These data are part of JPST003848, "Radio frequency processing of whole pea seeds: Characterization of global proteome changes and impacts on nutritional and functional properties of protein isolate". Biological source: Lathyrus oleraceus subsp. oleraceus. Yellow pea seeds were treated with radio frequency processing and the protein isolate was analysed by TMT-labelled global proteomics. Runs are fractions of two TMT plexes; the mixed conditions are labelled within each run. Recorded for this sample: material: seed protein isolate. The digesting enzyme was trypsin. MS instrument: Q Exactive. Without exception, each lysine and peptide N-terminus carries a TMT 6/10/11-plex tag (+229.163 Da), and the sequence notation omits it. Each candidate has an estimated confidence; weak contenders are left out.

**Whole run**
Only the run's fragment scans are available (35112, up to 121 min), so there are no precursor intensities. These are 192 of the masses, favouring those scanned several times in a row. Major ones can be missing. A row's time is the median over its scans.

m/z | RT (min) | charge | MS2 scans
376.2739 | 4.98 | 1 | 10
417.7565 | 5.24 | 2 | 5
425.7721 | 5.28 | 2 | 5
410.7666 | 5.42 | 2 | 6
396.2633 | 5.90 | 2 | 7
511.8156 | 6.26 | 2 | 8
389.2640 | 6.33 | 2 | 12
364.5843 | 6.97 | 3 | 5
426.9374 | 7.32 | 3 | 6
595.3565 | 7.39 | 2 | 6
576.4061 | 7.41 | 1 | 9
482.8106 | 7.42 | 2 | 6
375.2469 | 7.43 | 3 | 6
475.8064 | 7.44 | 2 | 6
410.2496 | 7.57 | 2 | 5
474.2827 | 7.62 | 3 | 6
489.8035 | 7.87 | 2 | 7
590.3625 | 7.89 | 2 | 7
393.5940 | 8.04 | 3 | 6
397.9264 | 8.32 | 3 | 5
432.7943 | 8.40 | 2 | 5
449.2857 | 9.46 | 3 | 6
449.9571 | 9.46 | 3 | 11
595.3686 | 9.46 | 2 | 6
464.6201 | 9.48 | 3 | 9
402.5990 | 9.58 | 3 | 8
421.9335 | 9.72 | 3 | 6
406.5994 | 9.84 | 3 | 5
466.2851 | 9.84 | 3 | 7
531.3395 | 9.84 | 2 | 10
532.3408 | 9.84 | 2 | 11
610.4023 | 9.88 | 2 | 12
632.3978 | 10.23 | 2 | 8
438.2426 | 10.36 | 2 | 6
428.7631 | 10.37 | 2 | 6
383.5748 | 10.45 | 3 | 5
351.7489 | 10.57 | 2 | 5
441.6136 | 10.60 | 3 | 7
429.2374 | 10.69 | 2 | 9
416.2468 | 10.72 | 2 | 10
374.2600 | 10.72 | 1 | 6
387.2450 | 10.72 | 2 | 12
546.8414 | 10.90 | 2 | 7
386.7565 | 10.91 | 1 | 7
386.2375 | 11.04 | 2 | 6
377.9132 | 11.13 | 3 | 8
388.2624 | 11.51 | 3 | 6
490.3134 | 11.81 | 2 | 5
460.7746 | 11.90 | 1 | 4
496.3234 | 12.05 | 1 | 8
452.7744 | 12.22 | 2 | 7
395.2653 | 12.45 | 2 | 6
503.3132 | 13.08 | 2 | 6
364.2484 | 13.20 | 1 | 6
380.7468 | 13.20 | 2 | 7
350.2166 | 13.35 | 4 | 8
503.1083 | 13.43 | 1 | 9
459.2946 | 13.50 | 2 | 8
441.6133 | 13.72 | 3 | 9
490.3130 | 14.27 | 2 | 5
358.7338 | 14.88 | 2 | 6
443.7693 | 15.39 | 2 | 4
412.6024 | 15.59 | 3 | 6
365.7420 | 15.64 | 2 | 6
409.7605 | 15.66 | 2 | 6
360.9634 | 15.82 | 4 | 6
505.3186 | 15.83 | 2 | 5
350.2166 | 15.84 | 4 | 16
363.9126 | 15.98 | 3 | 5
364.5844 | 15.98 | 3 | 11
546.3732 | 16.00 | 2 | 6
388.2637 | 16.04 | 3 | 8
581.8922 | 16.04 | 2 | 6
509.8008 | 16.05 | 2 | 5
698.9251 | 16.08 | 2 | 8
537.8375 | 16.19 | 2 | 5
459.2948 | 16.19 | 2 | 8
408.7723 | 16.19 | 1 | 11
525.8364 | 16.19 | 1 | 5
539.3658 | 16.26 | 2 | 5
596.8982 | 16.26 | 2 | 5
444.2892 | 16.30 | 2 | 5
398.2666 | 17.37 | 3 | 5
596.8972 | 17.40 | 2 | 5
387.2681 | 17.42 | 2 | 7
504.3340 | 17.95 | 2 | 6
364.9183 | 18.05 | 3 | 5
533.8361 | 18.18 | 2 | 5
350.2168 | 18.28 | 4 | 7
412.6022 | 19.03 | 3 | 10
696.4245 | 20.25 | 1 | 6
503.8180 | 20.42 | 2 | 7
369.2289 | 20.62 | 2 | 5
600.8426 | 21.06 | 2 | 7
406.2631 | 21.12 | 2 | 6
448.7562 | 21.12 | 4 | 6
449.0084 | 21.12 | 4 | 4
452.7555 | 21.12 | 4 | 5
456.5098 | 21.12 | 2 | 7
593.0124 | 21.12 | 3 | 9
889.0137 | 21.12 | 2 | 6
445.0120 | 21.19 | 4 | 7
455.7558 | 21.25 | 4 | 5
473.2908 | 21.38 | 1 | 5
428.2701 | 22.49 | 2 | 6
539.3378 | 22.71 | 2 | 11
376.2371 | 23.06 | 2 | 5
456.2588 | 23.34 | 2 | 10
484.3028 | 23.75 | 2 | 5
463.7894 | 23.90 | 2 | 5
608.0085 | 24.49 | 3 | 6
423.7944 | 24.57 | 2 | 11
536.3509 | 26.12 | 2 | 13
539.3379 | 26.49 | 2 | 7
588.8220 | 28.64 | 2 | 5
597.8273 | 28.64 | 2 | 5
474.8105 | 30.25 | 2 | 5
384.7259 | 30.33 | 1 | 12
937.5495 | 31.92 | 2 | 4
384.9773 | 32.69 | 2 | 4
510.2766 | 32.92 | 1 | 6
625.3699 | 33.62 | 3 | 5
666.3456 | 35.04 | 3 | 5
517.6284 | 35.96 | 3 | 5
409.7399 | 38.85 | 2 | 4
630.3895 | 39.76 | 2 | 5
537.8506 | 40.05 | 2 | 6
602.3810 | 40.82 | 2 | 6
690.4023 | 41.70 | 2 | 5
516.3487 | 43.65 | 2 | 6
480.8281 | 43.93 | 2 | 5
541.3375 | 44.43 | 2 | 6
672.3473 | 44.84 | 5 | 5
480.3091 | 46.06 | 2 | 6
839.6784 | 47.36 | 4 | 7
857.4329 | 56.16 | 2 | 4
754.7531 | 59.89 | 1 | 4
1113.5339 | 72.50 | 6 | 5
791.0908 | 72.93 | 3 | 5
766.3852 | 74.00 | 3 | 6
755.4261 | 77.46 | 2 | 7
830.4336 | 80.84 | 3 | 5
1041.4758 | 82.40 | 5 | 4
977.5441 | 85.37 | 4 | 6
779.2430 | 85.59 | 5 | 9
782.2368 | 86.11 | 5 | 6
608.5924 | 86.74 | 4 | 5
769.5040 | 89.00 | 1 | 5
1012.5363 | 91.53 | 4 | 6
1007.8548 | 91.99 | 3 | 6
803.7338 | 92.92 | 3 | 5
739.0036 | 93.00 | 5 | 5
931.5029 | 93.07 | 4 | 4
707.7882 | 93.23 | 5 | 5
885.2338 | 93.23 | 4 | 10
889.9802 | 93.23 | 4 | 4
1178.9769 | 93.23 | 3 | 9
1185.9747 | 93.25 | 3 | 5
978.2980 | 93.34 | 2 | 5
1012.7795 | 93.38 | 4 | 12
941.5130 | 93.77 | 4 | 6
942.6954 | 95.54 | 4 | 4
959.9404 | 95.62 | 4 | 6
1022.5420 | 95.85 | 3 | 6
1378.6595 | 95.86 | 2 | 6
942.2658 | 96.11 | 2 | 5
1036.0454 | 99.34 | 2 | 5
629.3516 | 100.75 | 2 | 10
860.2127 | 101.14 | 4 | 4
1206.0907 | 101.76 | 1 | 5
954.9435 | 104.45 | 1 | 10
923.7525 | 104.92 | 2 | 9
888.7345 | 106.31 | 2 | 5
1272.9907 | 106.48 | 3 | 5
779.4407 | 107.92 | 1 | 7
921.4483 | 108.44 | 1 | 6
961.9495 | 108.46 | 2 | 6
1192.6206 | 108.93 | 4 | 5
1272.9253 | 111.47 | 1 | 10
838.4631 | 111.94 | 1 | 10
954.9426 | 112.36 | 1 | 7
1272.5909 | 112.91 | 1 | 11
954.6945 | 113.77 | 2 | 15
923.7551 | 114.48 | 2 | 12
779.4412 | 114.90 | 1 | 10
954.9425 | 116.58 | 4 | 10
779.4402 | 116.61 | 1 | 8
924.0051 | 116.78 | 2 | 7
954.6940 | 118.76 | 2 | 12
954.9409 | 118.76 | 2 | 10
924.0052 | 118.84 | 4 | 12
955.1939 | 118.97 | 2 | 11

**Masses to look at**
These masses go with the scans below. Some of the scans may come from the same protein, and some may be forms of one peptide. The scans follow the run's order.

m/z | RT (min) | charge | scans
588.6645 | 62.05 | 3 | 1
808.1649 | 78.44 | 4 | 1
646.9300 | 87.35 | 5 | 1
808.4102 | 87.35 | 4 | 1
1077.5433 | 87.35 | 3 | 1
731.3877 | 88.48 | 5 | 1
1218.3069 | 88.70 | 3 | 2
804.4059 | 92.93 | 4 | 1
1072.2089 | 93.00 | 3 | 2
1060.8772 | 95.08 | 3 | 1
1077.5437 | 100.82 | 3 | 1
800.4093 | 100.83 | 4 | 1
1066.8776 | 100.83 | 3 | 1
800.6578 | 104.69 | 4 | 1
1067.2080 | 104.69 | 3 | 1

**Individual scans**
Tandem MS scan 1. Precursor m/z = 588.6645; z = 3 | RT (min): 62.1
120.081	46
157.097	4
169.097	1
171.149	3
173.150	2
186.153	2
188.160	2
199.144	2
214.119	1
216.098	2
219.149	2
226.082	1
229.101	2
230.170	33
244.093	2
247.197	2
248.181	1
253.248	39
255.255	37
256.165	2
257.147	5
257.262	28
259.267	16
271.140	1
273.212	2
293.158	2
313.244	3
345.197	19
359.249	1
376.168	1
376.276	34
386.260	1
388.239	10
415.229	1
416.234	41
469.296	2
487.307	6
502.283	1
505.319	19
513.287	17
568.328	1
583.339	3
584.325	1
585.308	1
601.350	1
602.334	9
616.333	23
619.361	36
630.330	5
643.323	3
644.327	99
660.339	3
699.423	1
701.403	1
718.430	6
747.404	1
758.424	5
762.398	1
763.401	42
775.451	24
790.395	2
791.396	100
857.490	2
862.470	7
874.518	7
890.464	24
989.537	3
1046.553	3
Ion assignments: 376.276 (y1), 505.319 (y2), 619.361 (y3), 718.430 (y4), 775.451 (y5), 874.518 (y6), 345.197 (b1), 416.234 (b2), 513.287 (b3), 644.327 (b4), 791.396 (b5), 890.464 (b6), 989.537 (b7), 1046.553 (b8), 359.249 (y1-NH3), 487.307 (y2-H2O), 601.350 (y3-H2O), 602.334 (y3-NH3), 701.403 (y4-NH3), 758.424 (y5-NH3), 857.490 (y6-NH3), 388.239 (a2), 616.333 (a4), 763.401 (a5), 862.470 (a6), 157.097 (int. VG), 169.097 (int. AP), 171.149 (int. VV-CO), 199.144 (int. VV), 214.119 (int. VN), 216.098 (int. NE-CO), 226.082 (int. NE-H2O), 229.101 (int. PM), 244.093 (int. NE), 256.165 (int. VVG), 271.140 (int. GVN), 376.168 (int. PMF), 120.081 (immonium F), 230.170 (whole tag)
Best candidate: DAPMFVVGVNEK
Chance of being right: 0.99
Lower-ranked matches: none close
Protein: Glyceraldehyde-3-phosphate dehydrogenase (KIW84_052836, A0A9D4WR48)

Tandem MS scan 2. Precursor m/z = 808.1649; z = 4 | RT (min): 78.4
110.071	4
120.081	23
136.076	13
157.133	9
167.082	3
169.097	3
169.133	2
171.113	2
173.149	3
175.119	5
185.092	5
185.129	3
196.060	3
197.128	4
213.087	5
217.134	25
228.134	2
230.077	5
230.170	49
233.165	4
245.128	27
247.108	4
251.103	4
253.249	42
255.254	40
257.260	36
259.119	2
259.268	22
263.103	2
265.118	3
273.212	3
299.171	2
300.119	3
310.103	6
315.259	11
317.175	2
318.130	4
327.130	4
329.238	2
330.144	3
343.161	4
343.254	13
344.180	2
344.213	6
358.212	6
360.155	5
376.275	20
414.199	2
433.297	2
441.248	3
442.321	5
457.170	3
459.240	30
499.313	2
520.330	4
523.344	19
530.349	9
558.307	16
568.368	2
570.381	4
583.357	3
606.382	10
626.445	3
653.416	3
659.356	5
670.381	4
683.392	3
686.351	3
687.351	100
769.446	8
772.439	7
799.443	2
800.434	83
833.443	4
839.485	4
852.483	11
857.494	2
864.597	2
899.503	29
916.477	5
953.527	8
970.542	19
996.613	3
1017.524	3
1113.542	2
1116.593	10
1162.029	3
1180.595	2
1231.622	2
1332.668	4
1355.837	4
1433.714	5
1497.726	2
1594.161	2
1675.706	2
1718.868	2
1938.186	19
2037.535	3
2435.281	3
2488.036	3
Ion assignments: 376.275 (y1), 523.344 (y2), 670.381 (y3), 833.443 (y4), 344.213 (b1), 459.240 (b2), 558.307 (b3), 687.351 (b4), 800.434 (b5), 606.382 (y3-CH4SO), 769.446 (y4-CH4SO), 916.477 (y5-H2O), 659.356 (a4), 772.439 (a5), 299.171 (int. AIN), 300.119 (int. TTD-H2O), 318.130 (int. TTD), 327.130 (int. NDP), 343.161 (int. IND), 358.212 (int. PFI), 360.155 (int. DPF), 414.199 (int. AIND), 120.081 (immonium F), 136.076 (immonium Y), 230.170 (whole tag)
Best candidate: NDVELIAINDPFITTDYMTYM(ox)FK at M+1
Chance of being right: 0.85
Lower-ranked matches: another sequence or form (confidence 0.15)
Protein: a variant or close relative of Glyceraldehyde-3-phosphate dehydrogenase (KIW84_052836, A0A9D4WR48)

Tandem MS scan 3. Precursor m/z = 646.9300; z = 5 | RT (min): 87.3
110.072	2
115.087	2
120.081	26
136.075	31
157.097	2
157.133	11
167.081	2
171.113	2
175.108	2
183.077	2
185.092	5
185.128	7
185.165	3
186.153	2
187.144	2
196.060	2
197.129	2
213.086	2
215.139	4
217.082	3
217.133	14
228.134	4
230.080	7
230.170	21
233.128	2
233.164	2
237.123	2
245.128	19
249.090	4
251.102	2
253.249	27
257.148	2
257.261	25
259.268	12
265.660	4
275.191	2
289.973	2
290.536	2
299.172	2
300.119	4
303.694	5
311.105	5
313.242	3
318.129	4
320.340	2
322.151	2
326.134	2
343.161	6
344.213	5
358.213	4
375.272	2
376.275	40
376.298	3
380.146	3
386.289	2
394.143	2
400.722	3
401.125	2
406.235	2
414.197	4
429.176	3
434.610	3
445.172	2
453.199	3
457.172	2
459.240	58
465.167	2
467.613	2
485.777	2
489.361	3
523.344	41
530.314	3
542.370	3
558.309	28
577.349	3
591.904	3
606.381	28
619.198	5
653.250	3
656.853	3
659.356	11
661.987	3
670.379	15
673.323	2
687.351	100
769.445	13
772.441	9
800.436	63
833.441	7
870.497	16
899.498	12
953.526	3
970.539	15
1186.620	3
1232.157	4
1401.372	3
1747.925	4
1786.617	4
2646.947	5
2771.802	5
Ion assignments: 376.275 (y1), 523.344 (y2), 670.379 (y3), 833.441 (y4), 344.213 (b1), 459.240 (b2), 558.309 (b3), 687.351 (b4), 800.436 (b5), 899.498 (b6), 970.539 (b7), 606.381 (y3-CH4SO), 769.445 (y4-CH4SO), 870.497 (y5-CH4SO), 530.314 (a3), 659.356 (a4), 772.441 (a5), 157.133 (int. AI-CO), 171.113 (int. VA), 185.092 (int. DP-CO), 185.128 (int. AI), 187.144 (int. IT-CO), 197.129 (int. IT-H2O), 213.086 (int. DP), 215.139 (int. IT), 217.082 (int. TD), 217.133 (int. PF-CO), 228.134 (int. IN), 245.128 (int. PF), 249.090 (int. M(ox)T), 299.172 (int. AIN), 300.119 (int. TTD-H2O), 311.105 (int. YM(ox)), 318.129 (int. TTD), 343.161 (int. IND), 358.213 (int. PFI), 380.146 (int. TDY), 414.197 (int. AIND), 120.081 (immonium F), 136.075 (immonium Y), 230.170 (whole tag)
Best candidate: NDVELVAINDPFITTDYM(ox)TYM(ox)FK
Chance of being right: 0.99
Lower-ranked matches: none close
Protein: Glyceraldehyde-3-phosphate dehydrogenase (KIW84_052836, A0A9D4WR48)

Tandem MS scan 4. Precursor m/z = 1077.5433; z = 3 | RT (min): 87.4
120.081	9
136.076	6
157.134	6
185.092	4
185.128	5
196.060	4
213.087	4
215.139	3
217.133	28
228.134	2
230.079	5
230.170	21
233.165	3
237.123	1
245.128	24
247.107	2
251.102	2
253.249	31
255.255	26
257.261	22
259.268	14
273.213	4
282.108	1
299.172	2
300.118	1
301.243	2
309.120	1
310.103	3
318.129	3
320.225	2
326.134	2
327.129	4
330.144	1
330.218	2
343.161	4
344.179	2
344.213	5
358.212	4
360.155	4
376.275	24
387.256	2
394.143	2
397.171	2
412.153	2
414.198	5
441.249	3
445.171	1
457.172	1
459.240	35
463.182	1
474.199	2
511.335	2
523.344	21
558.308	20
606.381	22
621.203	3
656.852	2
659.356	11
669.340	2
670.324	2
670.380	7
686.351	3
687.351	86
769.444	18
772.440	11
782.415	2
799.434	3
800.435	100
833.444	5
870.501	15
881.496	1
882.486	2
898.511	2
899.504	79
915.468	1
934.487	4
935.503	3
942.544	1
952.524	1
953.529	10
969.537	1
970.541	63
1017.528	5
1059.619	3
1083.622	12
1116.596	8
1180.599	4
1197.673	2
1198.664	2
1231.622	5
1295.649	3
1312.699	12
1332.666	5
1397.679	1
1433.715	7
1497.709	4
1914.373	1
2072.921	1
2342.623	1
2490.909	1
Same neutral mass as scan 3, at another charge and at about the same time. The peaks in common include scan 3's b4, b5, b6, b7, y1, y2, y3 and y4.
Ion assignments: 376.275 (y1), 523.344 (y2), 670.380 (y3), 833.444 (y4), 934.487 (y5), 344.213 (b1), 459.240 (b2), 558.308 (b3), 687.351 (b4), 800.435 (b5), 899.504 (b6), 970.541 (b7), 1083.622 (b8), 1197.673 (b9), 1312.699 (b10), 606.381 (y3-CH4SO), 769.444 (y4-CH4SO), 1017.528 (y6-CH4SO), 1180.599 (y7-CH4SO), 1497.709 (y10-CH4SO), 669.340 (b4-H2O), 670.324 (b4-NH3), 881.496 (b6-H2O), 952.524 (b7-H2O), 659.356 (a4), 772.440 (a5), 942.544 (a7), 157.134 (int. AI-CO), 185.092 (int. DP-CO), 185.128 (int. AI), 213.087 (int. DP), 215.139 (int. IT), 217.133 (int. PF-CO), 228.134 (int. IN), 230.079 (int. ND), 245.128 (int. PF), 299.172 (int. AIN), 300.118 (int. TTD-H2O), 318.129 (int. TTD), 327.129 (int. NDP), 343.161 (int. IND), 358.212 (int. PFI), 360.155 (int. DPF), 394.143 (int. YM(ox)T-H2O), 412.153 (int. YM(ox)T), 414.198 (int. AIND), 474.199 (int. NDPF), 120.081 (immonium F), 136.076 (immonium Y), 230.170 (whole tag)
Best candidate: NDVELVAINDPFITTDYM(ox)TYM(ox)FK
Chance of being right: 0.99
Lower-ranked matches: none close
Protein: Glyceraldehyde-3-phosphate dehydrogenase (KIW84_052836, A0A9D4WR48)

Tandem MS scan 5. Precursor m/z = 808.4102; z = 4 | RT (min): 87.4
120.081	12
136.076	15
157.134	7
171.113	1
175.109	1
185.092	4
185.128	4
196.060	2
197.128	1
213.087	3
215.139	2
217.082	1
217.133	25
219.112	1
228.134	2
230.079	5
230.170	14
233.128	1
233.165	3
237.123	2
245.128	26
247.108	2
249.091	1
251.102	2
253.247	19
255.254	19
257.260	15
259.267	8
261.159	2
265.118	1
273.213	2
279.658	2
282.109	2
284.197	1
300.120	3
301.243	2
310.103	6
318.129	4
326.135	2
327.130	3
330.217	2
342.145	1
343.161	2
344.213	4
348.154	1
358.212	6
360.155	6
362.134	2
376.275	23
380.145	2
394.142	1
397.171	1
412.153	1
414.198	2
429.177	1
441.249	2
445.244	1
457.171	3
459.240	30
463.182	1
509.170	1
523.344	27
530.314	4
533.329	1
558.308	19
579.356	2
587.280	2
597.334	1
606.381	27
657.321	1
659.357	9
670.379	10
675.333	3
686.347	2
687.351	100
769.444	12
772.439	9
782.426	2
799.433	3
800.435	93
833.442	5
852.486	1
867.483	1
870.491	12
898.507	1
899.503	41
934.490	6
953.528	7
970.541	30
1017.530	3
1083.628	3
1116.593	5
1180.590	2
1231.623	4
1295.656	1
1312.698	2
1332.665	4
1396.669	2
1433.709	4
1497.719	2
The same neutral mass as scan 3, in a different charge state and at about the same time. Recurring here: that scan's b4, b5, b6, b7, y1, y2, y3 and y4.
Ion assignments: 376.275 (y1), 523.344 (y2), 670.379 (y3), 833.442 (y4), 934.490 (y5), 344.213 (b1), 459.240 (b2), 558.308 (b3), 687.351 (b4), 800.435 (b5), 899.503 (b6), 970.541 (b7), 1083.628 (b8), 1312.698 (b10), 606.381 (y3-CH4SO), 769.444 (y4-CH4SO), 870.491 (y5-CH4SO), 1017.530 (y6-CH4SO), 1180.590 (y7-CH4SO), 1396.669 (y9-CH4SO), 1497.719 (y10-CH4SO), 782.426 (b5-H2O), 1295.656 (b10-NH3), 530.314 (a3), 659.357 (a4), 772.439 (a5), 157.134 (int. AI-CO), 171.113 (int. VA), 185.092 (int. DP-CO), 185.128 (int. AI), 197.128 (int. IT-H2O), 213.087 (int. DP), 215.139 (int. IT), 217.082 (int. TD), 217.133 (int. PF-CO), 228.134 (int. IN), 230.079 (int. ND), 233.165 (int. FI-CO), 237.123 (int. TY-CO), 245.128 (int. PF), 247.108 (int. TY-H2O), 249.091 (int. M(ox)T), 261.159 (int. FI), 265.118 (int. TY), 284.197 (int. LVA), 300.120 (int. TTD-H2O), 318.129 (int. TTD), 327.130 (int. NDP), 343.161 (int. IND), 358.212 (int. PFI), 360.155 (int. DPF), 362.134 (int. TDY-H2O), 380.145 (int. TDY), 394.142 (int. YM(ox)T-H2O), 412.153 (int. YM(ox)T), 414.198 (int. AIND), 675.333 (int. PFITTD), 120.081 (immonium F), 136.076 (immonium Y), 230.170 (whole tag)
Best candidate: NDVELVAINDPFITTDYM(ox)TYM(ox)FK
Chance of being right: 0.99
Lower-ranked matches: none close
Protein: Glyceraldehyde-3-phosphate dehydrogenase (KIW84_052836, A0A9D4WR48)

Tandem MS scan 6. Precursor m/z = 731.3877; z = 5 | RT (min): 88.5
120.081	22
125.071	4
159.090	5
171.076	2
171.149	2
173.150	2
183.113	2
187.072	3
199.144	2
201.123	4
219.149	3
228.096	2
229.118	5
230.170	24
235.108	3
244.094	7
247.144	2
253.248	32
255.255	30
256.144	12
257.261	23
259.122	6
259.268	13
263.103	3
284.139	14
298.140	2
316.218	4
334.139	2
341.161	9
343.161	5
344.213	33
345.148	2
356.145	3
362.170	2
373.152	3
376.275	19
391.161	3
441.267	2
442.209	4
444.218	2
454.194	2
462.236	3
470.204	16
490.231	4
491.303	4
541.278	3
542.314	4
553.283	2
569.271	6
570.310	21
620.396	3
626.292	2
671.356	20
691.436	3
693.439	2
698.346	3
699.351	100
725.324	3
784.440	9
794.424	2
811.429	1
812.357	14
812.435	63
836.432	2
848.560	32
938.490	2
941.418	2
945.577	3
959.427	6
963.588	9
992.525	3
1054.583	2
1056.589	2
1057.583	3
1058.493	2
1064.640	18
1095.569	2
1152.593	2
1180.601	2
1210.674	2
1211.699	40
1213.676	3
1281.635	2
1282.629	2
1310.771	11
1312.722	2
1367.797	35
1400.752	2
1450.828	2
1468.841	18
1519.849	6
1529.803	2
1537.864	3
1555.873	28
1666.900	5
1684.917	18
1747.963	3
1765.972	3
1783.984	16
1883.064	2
Ion assignments: 376.275 (y1), 491.303 (y2), 848.560 (y3), 963.588 (y4), 1064.640 (y5), 1211.699 (y6), 1310.771 (y7), 1367.797 (y8), 1468.841 (y9), 1555.873 (y10), 1684.917 (y11), 1783.984 (y12), 1883.064 (y13), 344.213 (b1), 441.267 (b2), 570.310 (b3), 699.351 (b4), 812.435 (b5), 1095.569 (b7), 1152.593 (b8), 1281.635 (b9), 945.577 (y4-H2O), 1450.828 (y9-H2O), 1537.864 (y10-H2O), 1666.900 (y11-H2O), 1765.972 (y12-H2O), 553.283 (b3-NH3), 794.424 (b5-H2O), 316.218 (a1), 542.314 (a3), 671.356 (a4), 784.440 (a5), 171.149 (int. VV-CO), 187.072 (int. GE), 199.144 (int. VV), 201.123 (int. EV-CO), 219.149 (int. FV-CO), 229.118 (int. EV), 235.108 (int. DF-CO), 244.094 (int. GAD), 247.144 (int. FV), 256.144 (int. PW-CO), 263.103 (int. DF), 284.139 (int. PW), 334.139 (int. ADF), 341.161 (int. PWG), 343.161 (int. GEVG), 356.145 (int. PEE), 362.170 (int. DFV), 373.152 (int. WGE), 391.161 (int. GADF), 470.204 (int. PWGE), 569.271 (int. PWGEV), 626.292 (int. PWGEVG), 120.081 (immonium F), 159.090 (immonium W), 230.170 (whole tag)
Best candidate: NPEEIPWGEVGADFVVESTGVFTDKDK
Chance of being right: 0.99
Lower-ranked matches: none close
Protein: Glyceraldehyde-3-phosphate dehydrogenase (KIW84_052836, A0A9D4WR48)

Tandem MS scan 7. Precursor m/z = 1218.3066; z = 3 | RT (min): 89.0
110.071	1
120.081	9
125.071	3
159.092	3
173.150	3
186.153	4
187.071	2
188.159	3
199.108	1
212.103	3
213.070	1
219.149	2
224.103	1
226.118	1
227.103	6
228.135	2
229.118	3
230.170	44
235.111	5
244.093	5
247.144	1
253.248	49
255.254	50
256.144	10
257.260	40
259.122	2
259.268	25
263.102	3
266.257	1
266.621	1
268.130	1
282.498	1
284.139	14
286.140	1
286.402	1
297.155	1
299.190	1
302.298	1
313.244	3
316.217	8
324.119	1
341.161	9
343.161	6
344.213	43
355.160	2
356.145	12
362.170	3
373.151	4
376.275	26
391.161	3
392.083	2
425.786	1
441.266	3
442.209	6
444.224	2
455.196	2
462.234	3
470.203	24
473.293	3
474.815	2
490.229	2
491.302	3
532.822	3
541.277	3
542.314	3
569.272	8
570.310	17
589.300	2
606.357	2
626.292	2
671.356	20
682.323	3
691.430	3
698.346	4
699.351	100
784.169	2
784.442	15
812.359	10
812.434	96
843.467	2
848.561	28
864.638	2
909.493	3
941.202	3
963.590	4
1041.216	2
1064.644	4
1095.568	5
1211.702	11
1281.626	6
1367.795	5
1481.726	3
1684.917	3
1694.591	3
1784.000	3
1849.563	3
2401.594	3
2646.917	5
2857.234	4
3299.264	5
Same neutral mass as scan 6, in a different charge state and at about the same time. Shared peaks include that scan's y2, y3, y4, y5, y6, y8, y11 and y12.
Ion assignments: 376.275 (y1), 491.302 (y2), 848.561 (y3), 963.590 (y4), 1064.644 (y5), 532.822 (y5(2+)), 1211.702 (y6), 606.357 (y6(2+)), 1367.795 (y8), 1684.917 (y11), 1784.000 (y12), 344.213 (b1), 441.266 (b2), 570.310 (b3), 699.351 (b4), 812.434 (b5), 909.493 (b6), 1095.568 (b7), 1281.626 (b9), 473.293 (y2-H2O), 682.323 (b4-NH3), 316.217 (a1), 542.314 (a3), 671.356 (a4), 784.442 (a5), 187.071 (int. GE), 199.108 (int. PE-CO), 219.149 (int. FV-CO), 227.103 (int. PE), 228.135 (int. VGA), 229.118 (int. EV), 244.093 (int. GAD), 247.144 (int. FV), 256.144 (int. PW-CO), 263.102 (int. DF), 268.130 (int. GEV-H2O), 284.139 (int. PW), 286.140 (int. GEV), 341.161 (int. PWG), 343.161 (int. GEVG), 356.145 (int. PEE), 362.170 (int. DFV), 373.151 (int. WGE), 391.161 (int. GADF), 470.203 (int. PWGE), 569.272 (int. PWGEV), 626.292 (int. PWGEVG), 120.081 (immonium F), 159.092 (immonium W), 230.170 (whole tag)
Best candidate: NPEEIPWGEVGADFVVESTGVFTDKDK
Chance of being right: 0.99
Lower-ranked matches: none close
Protein: Glyceraldehyde-3-phosphate dehydrogenase (KIW84_052836, A0A9D4WR48)

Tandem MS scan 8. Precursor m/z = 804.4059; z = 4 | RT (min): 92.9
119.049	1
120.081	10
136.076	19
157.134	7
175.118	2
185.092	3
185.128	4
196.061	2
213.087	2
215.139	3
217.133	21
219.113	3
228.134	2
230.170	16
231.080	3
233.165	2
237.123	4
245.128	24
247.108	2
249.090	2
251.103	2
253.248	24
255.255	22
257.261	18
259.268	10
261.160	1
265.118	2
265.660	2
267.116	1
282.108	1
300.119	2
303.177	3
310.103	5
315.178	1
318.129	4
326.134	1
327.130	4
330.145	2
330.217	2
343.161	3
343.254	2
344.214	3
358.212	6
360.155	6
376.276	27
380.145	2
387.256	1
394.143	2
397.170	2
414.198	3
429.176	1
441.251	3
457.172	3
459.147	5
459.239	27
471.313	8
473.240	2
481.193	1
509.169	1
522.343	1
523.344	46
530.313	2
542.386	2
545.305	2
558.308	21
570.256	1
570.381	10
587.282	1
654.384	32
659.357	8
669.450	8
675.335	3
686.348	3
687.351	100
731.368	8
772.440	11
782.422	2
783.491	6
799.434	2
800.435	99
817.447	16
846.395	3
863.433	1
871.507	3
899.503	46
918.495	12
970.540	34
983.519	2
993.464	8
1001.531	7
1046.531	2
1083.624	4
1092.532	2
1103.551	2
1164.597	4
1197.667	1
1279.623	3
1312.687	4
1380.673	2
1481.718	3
Compared with scan 4, this peptide measures about 16.01 Da lighter. The peaks in common include that scan's b5, b6, b7, b8, b9, b10, y1 and y2. Moved by the same mass: scan 4's y4 to 817.447, y5 to 918.495.
Ion assignments: 376.276 (y1), 523.344 (y2), 654.384 (y3), 817.447 (y4), 918.495 (y5), 344.214 (b1), 459.239 (b2), 558.308 (b3), 687.351 (b4), 800.435 (b5), 899.503 (b6), 970.540 (b7), 1083.624 (b8), 1197.667 (b9), 1312.687 (b10), 799.434 (y4-H2O), 1001.531 (y6-CH4SO), 1164.597 (y7-CH4SO), 1279.623 (y8-CH4SO), 1380.673 (y9-CH4SO), 1481.718 (y10-CH4SO), 782.422 (b5-H2O), 530.313 (a3), 659.357 (a4), 772.440 (a5), 871.507 (a6), 157.134 (int. AI-CO), 185.092 (int. DP-CO), 185.128 (int. AI), 213.087 (int. DP), 215.139 (int. IT), 217.133 (int. PF-CO), 228.134 (int. IN), 231.080 (int. M(ox)T-H2O), 233.165 (int. FI-CO), 237.123 (int. TY-CO), 245.128 (int. PF), 247.108 (int. TY-H2O), 249.090 (int. M(ox)T), 261.160 (int. FI), 265.118 (int. TY), 300.119 (int. TTD-H2O), 318.129 (int. TTD), 327.130 (int. NDP), 343.161 (int. IND), 358.212 (int. PFI), 360.155 (int. DPF), 380.145 (int. TDY), 414.198 (int. AIND), 473.240 (int. DPFI), 481.193 (int. TTDY), 675.335 (int. PFITTD), 120.081 (immonium F), 136.076 (immonium Y), 230.170 (whole tag)
Best candidate: NDVELVAINDPFITTDYM(ox)TYMFK
Chance of being right: 0.99
Lower-ranked matches: none close
Protein: Glyceraldehyde-3-phosphate dehydrogenase (KIW84_052836, A0A9D4WR48)

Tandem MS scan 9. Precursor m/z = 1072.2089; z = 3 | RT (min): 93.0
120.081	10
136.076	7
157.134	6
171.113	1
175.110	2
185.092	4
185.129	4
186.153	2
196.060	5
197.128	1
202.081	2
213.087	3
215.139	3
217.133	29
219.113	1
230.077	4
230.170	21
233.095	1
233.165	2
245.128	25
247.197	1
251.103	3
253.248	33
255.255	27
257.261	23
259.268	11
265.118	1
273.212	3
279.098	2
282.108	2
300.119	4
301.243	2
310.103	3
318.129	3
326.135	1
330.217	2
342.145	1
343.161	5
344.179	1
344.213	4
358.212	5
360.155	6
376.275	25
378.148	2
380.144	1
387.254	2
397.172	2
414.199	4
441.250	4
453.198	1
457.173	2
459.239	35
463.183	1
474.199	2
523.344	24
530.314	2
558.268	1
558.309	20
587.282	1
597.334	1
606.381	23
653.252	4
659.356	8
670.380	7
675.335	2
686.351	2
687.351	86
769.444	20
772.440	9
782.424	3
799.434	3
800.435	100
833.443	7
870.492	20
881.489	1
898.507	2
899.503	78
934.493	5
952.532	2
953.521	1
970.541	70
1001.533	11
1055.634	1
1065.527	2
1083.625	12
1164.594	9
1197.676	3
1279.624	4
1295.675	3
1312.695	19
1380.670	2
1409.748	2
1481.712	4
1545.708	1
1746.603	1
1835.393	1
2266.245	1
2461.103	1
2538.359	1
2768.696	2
Same neutral mass as scan 8, at another charge and at about the same time. A modification may sit on another residue here, which would move the fragments between the two sites. Recurring here: scan 8's b5, b6, b7, b8, b9, b10, y1 and y2.
Ion assignments: 376.275 (y1), 523.344 (y2), 670.380 (y3), 833.443 (y4), 934.493 (y5), 1065.527 (y6), 1545.708 (y10), 344.213 (b1), 459.239 (b2), 558.309 (b3), 687.351 (b4), 800.435 (b5), 899.503 (b6), 970.541 (b7), 1083.625 (b8), 1197.676 (b9), 1312.695 (b10), 1409.748 (b11), 606.381 (y3-CH4SO), 769.444 (y4-CH4SO), 870.492 (y5-CH4SO), 1001.533 (y6-CH4SO), 1164.594 (y7-CH4SO), 1279.624 (y8-CH4SO), 1380.670 (y9-CH4SO), 1481.712 (y10-CH4SO), 782.424 (b5-H2O), 881.489 (b6-H2O), 952.532 (b7-H2O), 953.521 (b7-NH3), 1295.675 (b10-NH3), 530.314 (a3), 659.356 (a4), 772.440 (a5), 1055.634 (a8), 157.134 (int. AI-CO), 171.113 (int. VA), 185.092 (int. DP-CO), 185.129 (int. AI), 197.128 (int. IT-H2O), 202.081 (int. ND-CO), 213.087 (int. DP), 215.139 (int. IT), 217.133 (int. PF-CO), 230.077 (int. ND), 233.095 (int. MT), 245.128 (int. PF), 251.103 (int. DY-CO), 265.118 (int. TY), 279.098 (int. DY), 300.119 (int. TTD-H2O), 318.129 (int. TTD), 343.161 (int. IND), 358.212 (int. PFI), 360.155 (int. DPF), 380.144 (int. TDY), 414.199 (int. AIND), 474.199 (int. NDPF), 675.335 (int. PFITTD), 120.081 (immonium F), 136.076 (immonium Y), 230.170 (whole tag)
Best candidate: NDVELVAINDPFITTDYMTYM(ox)FK
Chance of being right: 0.99
Lower-ranked matches: none close
Protein: Glyceraldehyde-3-phosphate dehydrogenase (KIW84_052836, A0A9D4WR48)

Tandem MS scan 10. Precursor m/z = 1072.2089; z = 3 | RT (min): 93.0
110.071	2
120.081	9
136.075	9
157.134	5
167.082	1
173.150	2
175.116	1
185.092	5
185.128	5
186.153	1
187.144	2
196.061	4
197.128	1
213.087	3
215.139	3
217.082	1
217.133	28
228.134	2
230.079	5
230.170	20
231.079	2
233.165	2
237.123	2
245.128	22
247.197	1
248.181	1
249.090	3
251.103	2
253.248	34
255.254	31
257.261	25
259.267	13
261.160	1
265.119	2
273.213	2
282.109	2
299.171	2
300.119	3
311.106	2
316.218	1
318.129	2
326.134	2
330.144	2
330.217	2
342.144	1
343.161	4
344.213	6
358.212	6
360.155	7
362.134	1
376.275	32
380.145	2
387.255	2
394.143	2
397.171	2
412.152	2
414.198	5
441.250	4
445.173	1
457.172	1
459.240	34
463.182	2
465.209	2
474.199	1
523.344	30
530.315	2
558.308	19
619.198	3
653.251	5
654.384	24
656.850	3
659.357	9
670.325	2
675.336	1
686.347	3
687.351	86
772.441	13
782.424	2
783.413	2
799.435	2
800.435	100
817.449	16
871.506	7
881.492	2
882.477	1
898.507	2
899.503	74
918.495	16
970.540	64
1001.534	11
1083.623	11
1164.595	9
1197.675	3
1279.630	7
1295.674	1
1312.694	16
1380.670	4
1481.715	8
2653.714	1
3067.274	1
Same precursor as scan 9 and at about the same time. A modification may sit on another residue here, which would move the fragments between the two sites. Shared peaks include scan 9's b5, b6, b7, b8, b9, b10, y1 and y2.
Ion assignments: 376.275 (y1), 523.344 (y2), 654.384 (y3), 817.449 (y4), 918.495 (y5), 344.213 (b1), 459.240 (b2), 558.308 (b3), 687.351 (b4), 800.435 (b5), 899.503 (b6), 970.540 (b7), 1083.623 (b8), 1197.675 (b9), 1312.694 (b10), 799.435 (y4-H2O), 1001.534 (y6-CH4SO), 1164.595 (y7-CH4SO), 1279.630 (y8-CH4SO), 1380.670 (y9-CH4SO), 1481.715 (y10-CH4SO), 670.325 (b4-NH3), 782.424 (b5-H2O), 783.413 (b5-NH3), 881.492 (b6-H2O), 882.477 (b6-NH3), 1295.674 (b10-NH3), 316.218 (a1), 530.315 (a3), 659.357 (a4), 772.441 (a5), 871.506 (a6), 157.134 (int. AI-CO), 185.092 (int. DP-CO), 185.128 (int. AI), 187.144 (int. IT-CO), 197.128 (int. IT-H2O), 213.087 (int. DP), 215.139 (int. IT), 217.082 (int. TD), 217.133 (int. PF-CO), 228.134 (int. IN), 230.079 (int. ND), 231.079 (int. M(ox)T-H2O), 233.165 (int. FI-CO), 237.123 (int. TY-CO), 245.128 (int. PF), 249.090 (int. M(ox)T), 261.160 (int. FI), 265.119 (int. TY), 299.171 (int. AIN), 300.119 (int. TTD-H2O), 311.106 (int. YM(ox)), 318.129 (int. TTD), 343.161 (int. IND), 358.212 (int. PFI), 360.155 (int. DPF), 362.134 (int. TDY-H2O), 380.145 (int. TDY), 394.143 (int. YM(ox)T-H2O), 412.152 (int. YM(ox)T), 414.198 (int. AIND), 474.199 (int. NDPF), 675.336 (int. PFITTD), 120.081 (immonium F), 136.075 (immonium Y), 230.170 (whole tag)
Best candidate: NDVELVAINDPFITTDYM(ox)TYMFK
Chance of being right: 0.99
Lower-ranked matches: none close
Protein: Glyceraldehyde-3-phosphate dehydrogenase (KIW84_052836, A0A9D4WR48)

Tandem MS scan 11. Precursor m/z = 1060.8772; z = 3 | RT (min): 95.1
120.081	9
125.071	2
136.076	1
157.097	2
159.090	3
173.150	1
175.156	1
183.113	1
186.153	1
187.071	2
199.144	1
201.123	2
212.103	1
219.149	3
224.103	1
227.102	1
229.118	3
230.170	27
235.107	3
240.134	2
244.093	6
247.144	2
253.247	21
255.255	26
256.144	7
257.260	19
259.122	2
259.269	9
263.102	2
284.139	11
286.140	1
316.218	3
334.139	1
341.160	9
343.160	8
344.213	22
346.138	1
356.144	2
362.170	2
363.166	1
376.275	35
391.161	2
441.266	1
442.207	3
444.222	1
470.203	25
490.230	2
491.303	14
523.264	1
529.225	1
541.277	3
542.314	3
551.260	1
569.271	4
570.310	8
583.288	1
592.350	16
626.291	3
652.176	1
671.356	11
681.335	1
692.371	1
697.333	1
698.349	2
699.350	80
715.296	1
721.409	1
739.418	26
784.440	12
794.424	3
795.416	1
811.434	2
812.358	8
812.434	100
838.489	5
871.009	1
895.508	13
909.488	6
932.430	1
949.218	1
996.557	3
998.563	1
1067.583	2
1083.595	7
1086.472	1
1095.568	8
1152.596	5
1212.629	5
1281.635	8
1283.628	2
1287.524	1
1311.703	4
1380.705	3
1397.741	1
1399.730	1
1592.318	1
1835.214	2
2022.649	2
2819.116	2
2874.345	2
Relative to scan 7, the neutral mass is about 472.29 Da lighter. Recurring here: that scan's b3, b4, b5, b6, b7, b9, y1 and y2. Moved by the same mass: scan 7's y5 to 592.350 (y3 here), y6 to 739.418 (y4 here), y8 to 895.508 (y6 here), y11 to 1212.629 (y9 here), y12 to 1311.703 (y10 here).
Ion assignments: 376.275 (y1), 491.303 (y2), 592.350 (y3), 739.418 (y4), 838.489 (y5), 895.508 (y6), 996.557 (y7), 1083.595 (y8), 1212.629 (y9), 1311.703 (y10), 344.213 (b1), 441.266 (b2), 570.310 (b3), 699.350 (b4), 812.434 (b5), 909.488 (b6), 1095.568 (b7), 1152.596 (b8), 1281.635 (b9), 1380.705 (b10), 721.409 (y4-H2O), 681.335 (b4-H2O), 794.424 (b5-H2O), 795.416 (b5-NH3), 316.218 (a1), 542.314 (a3), 671.356 (a4), 784.440 (a5), 157.097 (int. VG), 187.071 (int. GE), 199.144 (int. VV), 201.123 (int. EV-CO), 219.149 (int. FV-CO), 227.102 (int. PE), 229.118 (int. EV), 235.107 (int. DF-CO), 244.093 (int. GAD), 247.144 (int. FV), 256.144 (int. PW-CO), 263.102 (int. DF), 284.139 (int. PW), 286.140 (int. GEV), 334.139 (int. ADF), 341.160 (int. PWG), 343.160 (int. GEVG), 356.144 (int. PEE), 362.170 (int. DFV), 391.161 (int. GADF), 470.203 (int. PWGE), 569.271 (int. PWGEV), 626.291 (int. PWGEVG), 120.081 (immonium F), 159.090 (immonium W), 230.170 (whole tag)
Best candidate: NPEEIPWGEVGADFVVESTGVFTDK
Chance of being right: 0.99
Lower-ranked matches: none close
Protein: Glyceraldehyde-3-phosphate dehydrogenase (KIW84_052836, A0A9D4WR48)

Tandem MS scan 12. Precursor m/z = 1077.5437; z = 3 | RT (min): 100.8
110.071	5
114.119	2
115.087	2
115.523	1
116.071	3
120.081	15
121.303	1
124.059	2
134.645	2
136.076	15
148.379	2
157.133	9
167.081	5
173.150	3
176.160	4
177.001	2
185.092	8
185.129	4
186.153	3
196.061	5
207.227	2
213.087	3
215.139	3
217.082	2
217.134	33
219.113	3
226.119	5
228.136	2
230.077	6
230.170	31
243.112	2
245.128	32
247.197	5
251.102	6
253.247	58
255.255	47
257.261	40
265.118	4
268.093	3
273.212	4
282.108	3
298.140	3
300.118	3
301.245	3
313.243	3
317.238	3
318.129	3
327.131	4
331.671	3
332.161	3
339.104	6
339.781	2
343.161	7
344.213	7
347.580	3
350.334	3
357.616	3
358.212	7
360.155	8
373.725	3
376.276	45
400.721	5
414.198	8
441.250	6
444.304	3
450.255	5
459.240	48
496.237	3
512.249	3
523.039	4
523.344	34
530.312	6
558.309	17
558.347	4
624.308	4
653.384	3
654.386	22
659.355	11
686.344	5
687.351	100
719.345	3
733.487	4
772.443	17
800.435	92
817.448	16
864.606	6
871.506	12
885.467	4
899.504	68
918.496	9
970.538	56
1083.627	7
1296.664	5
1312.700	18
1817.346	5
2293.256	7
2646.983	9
The same precursor as scan 4, but 13 min later. A modification may sit on another residue here, which would move the fragments between the two sites. Shared peaks include scan 4's b4, b5, b6, b7, b8, b10, y1 and y2.
Ion assignments: 376.276 (y1), 523.344 (y2), 654.386 (y3), 817.448 (y4), 918.496 (y5), 344.213 (b1), 459.240 (b2), 558.309 (b3), 687.351 (b4), 800.435 (b5), 899.504 (b6), 970.538 (b7), 1083.627 (b8), 1312.700 (b10), 530.312 (a3), 659.355 (a4), 772.443 (a5), 871.506 (a6), 157.133 (int. AI-CO), 185.129 (int. AI), 215.139 (int. IT), 217.082 (int. TD), 228.136 (int. IN), 230.077 (int. ND), 265.118 (int. TY), 300.118 (int. TTD-H2O), 318.129 (int. TTD), 343.161 (int. IND), 414.198 (int. AIND), 120.081 (immonium F), 136.076 (immonium Y), 230.170 (whole tag)
Best candidate: NDVELVAINDP(ox)FITTDYM(ox)TYMFK
Chance of being right: 0.99
Lower-ranked matches: none close
Protein: Glyceraldehyde-3-phosphate dehydrogenase (KIW84_052836, A0A9D4WR48)

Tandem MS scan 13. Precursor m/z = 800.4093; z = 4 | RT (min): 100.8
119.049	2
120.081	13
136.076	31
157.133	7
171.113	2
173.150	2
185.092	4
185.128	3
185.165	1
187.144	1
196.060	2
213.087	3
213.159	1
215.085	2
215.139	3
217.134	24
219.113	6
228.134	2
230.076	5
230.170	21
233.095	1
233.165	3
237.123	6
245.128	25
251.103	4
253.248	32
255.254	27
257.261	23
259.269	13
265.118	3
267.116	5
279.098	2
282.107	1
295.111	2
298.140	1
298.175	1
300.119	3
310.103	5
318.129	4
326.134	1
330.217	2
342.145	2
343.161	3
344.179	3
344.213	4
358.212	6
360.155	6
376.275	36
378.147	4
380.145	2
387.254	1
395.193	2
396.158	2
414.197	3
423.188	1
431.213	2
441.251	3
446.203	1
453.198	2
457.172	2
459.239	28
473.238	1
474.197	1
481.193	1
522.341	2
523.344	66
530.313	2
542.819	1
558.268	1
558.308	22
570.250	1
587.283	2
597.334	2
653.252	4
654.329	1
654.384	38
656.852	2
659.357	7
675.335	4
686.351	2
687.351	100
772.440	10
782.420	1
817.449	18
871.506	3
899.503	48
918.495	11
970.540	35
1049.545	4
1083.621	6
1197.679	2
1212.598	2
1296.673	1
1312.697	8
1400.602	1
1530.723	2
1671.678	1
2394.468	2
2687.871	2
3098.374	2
Relative to scan 8, this peptide measures about 15.99 Da lighter. The peaks in common include that scan's b7, b8, b10, y1, y2, y3, y4 and y5.
Ion assignments: 376.275 (y1), 523.344 (y2), 654.384 (y3), 817.449 (y4), 918.495 (y5), 1049.545 (y6), 1212.598 (y7), 344.213 (b1), 459.239 (b2), 558.308 (b3), 687.351 (b4), 899.503 (b6), 970.540 (b7), 1083.621 (b8), 1312.697 (b10), 782.420 (b5-H2O), 530.313 (a3), 659.357 (a4), 871.506 (a6), 157.133 (int. AI-CO), 171.113 (int. VA), 185.092 (int. DP-CO), 185.128 (int. AI), 185.165 (int. LV-CO), 187.144 (int. IT-CO), 213.087 (int. DP), 213.159 (int. LV), 215.085 (int. MT-H2O), 215.139 (int. IT), 217.134 (int. PF-CO), 228.134 (int. IN), 230.076 (int. ND), 233.095 (int. MT), 237.123 (int. TY-CO), 245.128 (int. PF), 251.103 (int. DY-CO), 265.118 (int. TY), 267.116 (int. YM-CO), 279.098 (int. DY), 295.111 (int. YM), 300.119 (int. TTD-H2O), 318.129 (int. TTD), 343.161 (int. IND), 358.212 (int. PFI), 360.155 (int. DPF), 378.147 (int. YMT-H2O), 380.145 (int. TDY), 396.158 (int. YMT), 414.197 (int. AIND), 431.213 (int. ITTD), 473.238 (int. DPFI), 474.197 (int. NDPF), 481.193 (int. TTDY), 675.335 (int. PFITTD), 120.081 (immonium F), 136.076 (immonium Y), 230.170 (whole tag)
Best candidate: NDVELVAINDPFITTDYMTYMFK
Chance of being right: 0.99
Lower-ranked matches: none close
Protein: Glyceraldehyde-3-phosphate dehydrogenase (KIW84_052836, A0A9D4WR48)

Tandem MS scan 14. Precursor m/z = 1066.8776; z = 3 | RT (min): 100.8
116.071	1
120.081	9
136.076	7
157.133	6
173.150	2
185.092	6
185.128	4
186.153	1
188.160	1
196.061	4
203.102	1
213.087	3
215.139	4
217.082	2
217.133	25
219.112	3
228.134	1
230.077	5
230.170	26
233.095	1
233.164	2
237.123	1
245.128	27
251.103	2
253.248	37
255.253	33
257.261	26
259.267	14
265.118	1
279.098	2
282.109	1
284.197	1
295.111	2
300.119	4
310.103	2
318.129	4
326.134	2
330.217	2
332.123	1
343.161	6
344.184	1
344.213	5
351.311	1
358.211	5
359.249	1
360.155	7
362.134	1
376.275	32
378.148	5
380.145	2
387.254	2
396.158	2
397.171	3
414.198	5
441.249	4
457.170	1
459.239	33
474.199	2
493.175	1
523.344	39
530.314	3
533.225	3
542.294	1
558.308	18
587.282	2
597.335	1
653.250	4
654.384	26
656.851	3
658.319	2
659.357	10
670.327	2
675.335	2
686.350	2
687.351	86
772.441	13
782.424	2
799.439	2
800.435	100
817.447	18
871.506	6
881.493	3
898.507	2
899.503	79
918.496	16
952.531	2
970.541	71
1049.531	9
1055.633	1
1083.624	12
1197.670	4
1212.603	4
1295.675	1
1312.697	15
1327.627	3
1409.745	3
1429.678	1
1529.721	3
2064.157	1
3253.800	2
The same neutral mass as scan 13, at another charge and at about the same time. Recurring here: scan 13's b10, y1, y2, y3, y4, y5, y6 and y7.
Ion assignments: 376.275 (y1), 523.344 (y2), 654.384 (y3), 817.447 (y4), 918.496 (y5), 1049.531 (y6), 1212.603 (y7), 1327.627 (y8), 1529.721 (y10), 344.213 (b1), 459.239 (b2), 558.308 (b3), 687.351 (b4), 800.435 (b5), 899.503 (b6), 970.541 (b7), 1083.624 (b8), 1197.670 (b9), 1312.697 (b10), 1409.745 (b11), 359.249 (y1-NH3), 799.439 (y4-H2O), 670.327 (b4-NH3), 782.424 (b5-H2O), 881.493 (b6-H2O), 952.531 (b7-H2O), 1295.675 (b10-NH3), 530.314 (a3), 659.357 (a4), 772.441 (a5), 871.506 (a6), 1055.633 (a8), 157.133 (int. AI-CO), 185.092 (int. DP-CO), 185.128 (int. AI), 203.102 (int. TT), 213.087 (int. DP), 215.139 (int. IT), 217.082 (int. TD), 217.133 (int. PF-CO), 228.134 (int. IN), 230.077 (int. ND), 233.095 (int. MT), 237.123 (int. TY-CO), 245.128 (int. PF), 251.103 (int. DY-CO), 265.118 (int. TY), 279.098 (int. DY), 284.197 (int. LVA), 295.111 (int. YM), 300.119 (int. TTD-H2O), 318.129 (int. TTD), 343.161 (int. IND), 358.211 (int. PFI), 360.155 (int. DPF), 362.134 (int. TDY-H2O), 378.148 (int. YMT-H2O), 380.145 (int. TDY), 396.158 (int. YMT), 414.198 (int. AIND), 474.199 (int. NDPF), 675.335 (int. PFITTD), 120.081 (immonium F), 136.076 (immonium Y), 230.170 (whole tag)
Best candidate: NDVELVAINDPFITTDYMTYMFK
Chance of being right: 0.99
Lower-ranked matches: none close
Protein: Glyceraldehyde-3-phosphate dehydrogenase (KIW84_052836, A0A9D4WR48)

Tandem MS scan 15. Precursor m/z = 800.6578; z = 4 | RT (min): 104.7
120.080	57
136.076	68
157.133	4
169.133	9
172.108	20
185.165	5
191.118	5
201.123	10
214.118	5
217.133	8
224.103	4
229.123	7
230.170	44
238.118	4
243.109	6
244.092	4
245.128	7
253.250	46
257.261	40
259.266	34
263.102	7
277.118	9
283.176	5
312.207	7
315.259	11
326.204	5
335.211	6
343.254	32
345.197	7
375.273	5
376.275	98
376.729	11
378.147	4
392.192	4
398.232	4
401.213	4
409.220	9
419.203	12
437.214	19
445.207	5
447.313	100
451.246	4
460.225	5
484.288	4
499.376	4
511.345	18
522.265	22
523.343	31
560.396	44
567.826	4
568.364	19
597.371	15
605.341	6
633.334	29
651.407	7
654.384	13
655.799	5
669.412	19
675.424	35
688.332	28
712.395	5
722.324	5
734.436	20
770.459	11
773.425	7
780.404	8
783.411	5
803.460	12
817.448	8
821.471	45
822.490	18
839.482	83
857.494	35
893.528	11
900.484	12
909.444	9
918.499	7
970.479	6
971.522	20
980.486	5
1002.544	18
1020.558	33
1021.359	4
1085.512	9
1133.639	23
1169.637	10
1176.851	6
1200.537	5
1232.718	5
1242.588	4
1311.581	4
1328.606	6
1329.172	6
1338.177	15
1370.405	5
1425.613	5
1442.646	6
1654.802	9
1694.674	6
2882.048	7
Compared with scan 14, this peptide measures about 0.99 Da heavier. The peaks in common include that scan's y1, y2, y3, y4 and y5. Moved by the same mass: scan 14's b1 to 345.197, b2 to 460.225, b4 to 688.332, b6 to 900.484, b7 to 971.522.
Ion assignments: 376.275 (y1), 523.343 (y2), 654.384 (y3), 817.448 (y4), 918.499 (y5), 345.197 (b1), 460.225 (b2), 688.332 (b4), 900.484 (b6), 971.522 (b7), 655.799 (y8-NH3(2+)), 783.411 (b5-H2O), 120.080 (immonium F), 136.076 (immonium Y), 230.170 (whole tag)
Best candidate: N(deam)DVELVAINDPFITTDYMTYMFK
Chance of being right: 0.90
Lower-ranked matches: none close
Protein: Glyceraldehyde-3-phosphate dehydrogenase (KIW84_052836, A0A9D4WR48)

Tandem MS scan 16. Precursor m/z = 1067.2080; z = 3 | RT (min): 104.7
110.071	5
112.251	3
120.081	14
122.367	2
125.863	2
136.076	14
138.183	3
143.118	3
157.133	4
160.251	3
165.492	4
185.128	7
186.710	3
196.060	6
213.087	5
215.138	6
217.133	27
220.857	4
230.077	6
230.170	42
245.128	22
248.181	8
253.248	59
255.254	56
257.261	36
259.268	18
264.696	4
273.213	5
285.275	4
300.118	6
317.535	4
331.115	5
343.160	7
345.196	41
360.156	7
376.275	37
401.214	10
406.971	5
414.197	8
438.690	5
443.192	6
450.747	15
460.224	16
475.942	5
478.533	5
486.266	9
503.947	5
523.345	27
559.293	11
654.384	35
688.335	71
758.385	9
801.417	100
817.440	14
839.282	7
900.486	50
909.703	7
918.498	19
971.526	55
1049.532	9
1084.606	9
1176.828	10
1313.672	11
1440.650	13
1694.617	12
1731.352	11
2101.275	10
The same neutral mass as scan 15, at another charge and at about the same time. Shared peaks include scan 15's b4, b6, b7, y1, y2, y3, y4 and y5.
Ion assignments: 376.275 (y1), 523.345 (y2), 654.384 (y3), 817.440 (y4), 918.498 (y5), 1049.532 (y6), 345.196 (b1), 460.224 (b2), 559.293 (b3), 688.335 (b4), 801.417 (b5), 900.486 (b6), 971.526 (b7), 1084.606 (b8), 1313.672 (b10), 450.747 (y5-H2O(2+)), 443.192 (b2-NH3), 157.133 (int. AI-CO), 185.128 (int. AI), 213.087 (int. DP), 215.138 (int. IT), 217.133 (int. PF-CO), 230.077 (int. ND), 245.128 (int. PF), 343.160 (int. IND), 360.156 (int. DPF), 414.197 (int. AIND), 120.081 (immonium F), 136.076 (immonium Y), 230.170 (whole tag)
Best candidate: N(deam)DVELVAINDPFITTDYMTYMFK
Chance of being right: 0.99
Lower-ranked matches: none close
Protein: Glyceraldehyde-3-phosphate dehydrogenase (KIW84_052836, A0A9D4WR48)

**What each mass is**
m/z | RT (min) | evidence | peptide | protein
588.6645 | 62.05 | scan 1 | DAPMFVVGVNEK | Glyceraldehyde-3-phosphate dehydrogenase (A0A9D4WR48)
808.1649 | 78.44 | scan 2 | NDVELIAINDPFITTDYMTYM(ox)FK at M+1 | a variant or close relative of Glyceraldehyde-3-phosphate dehydrogenase (A0A9D4WR48)
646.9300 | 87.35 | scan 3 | NDVELVAINDPFITTDYM(ox)TYM(ox)FK | Glyceraldehyde-3-phosphate dehydrogenase (A0A9D4WR48)
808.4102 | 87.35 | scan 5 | NDVELVAINDPFITTDYM(ox)TYM(ox)FK | Glyceraldehyde-3-phosphate dehydrogenase (A0A9D4WR48)
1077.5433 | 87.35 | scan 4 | NDVELVAINDPFITTDYM(ox)TYM(ox)FK | Glyceraldehyde-3-phosphate dehydrogenase (A0A9D4WR48)
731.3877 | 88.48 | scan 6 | NPEEIPWGEVGADFVVESTGVFTDKDK | Glyceraldehyde-3-phosphate dehydrogenase (A0A9D4WR48)
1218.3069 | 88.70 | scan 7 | NPEEIPWGEVGADFVVESTGVFTDKDK | Glyceraldehyde-3-phosphate dehydrogenase (A0A9D4WR48)
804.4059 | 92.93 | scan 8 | NDVELVAINDPFITTDYM(ox)TYMFK | Glyceraldehyde-3-phosphate dehydrogenase (A0A9D4WR48)
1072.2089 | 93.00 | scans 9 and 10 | NDVELVAINDPFITTDYMTYM(ox)FK | Glyceraldehyde-3-phosphate dehydrogenase (A0A9D4WR48)
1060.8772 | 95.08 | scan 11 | NPEEIPWGEVGADFVVESTGVFTDK | Glyceraldehyde-3-phosphate dehydrogenase (A0A9D4WR48)
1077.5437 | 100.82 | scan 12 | NDVELVAINDP(ox)FITTDYM(ox)TYMFK | Glyceraldehyde-3-phosphate dehydrogenase (A0A9D4WR48)
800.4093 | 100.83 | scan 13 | NDVELVAINDPFITTDYMTYMFK | Glyceraldehyde-3-phosphate dehydrogenase (A0A9D4WR48)
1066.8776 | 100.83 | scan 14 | NDVELVAINDPFITTDYMTYMFK | Glyceraldehyde-3-phosphate dehydrogenase (A0A9D4WR48)
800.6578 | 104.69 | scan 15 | N(deam)DVELVAINDPFITTDYMTYMFK | Glyceraldehyde-3-phosphate dehydrogenase (A0A9D4WR48)
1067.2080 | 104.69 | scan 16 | N(deam)DVELVAINDPFITTDYMTYMFK | Glyceraldehyde-3-phosphate dehydrogenase (A0A9D4WR48)

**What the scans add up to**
- Scans 1, 2, 3, 4, 5, 6, 7, 8, 9, 10, 11, 12, 13, 14, 15 and 16: 5 peptides of Glyceraldehyde-3-phosphate dehydrogenase (KIW84_052836, A0A9D4WR48) or of its close relatives.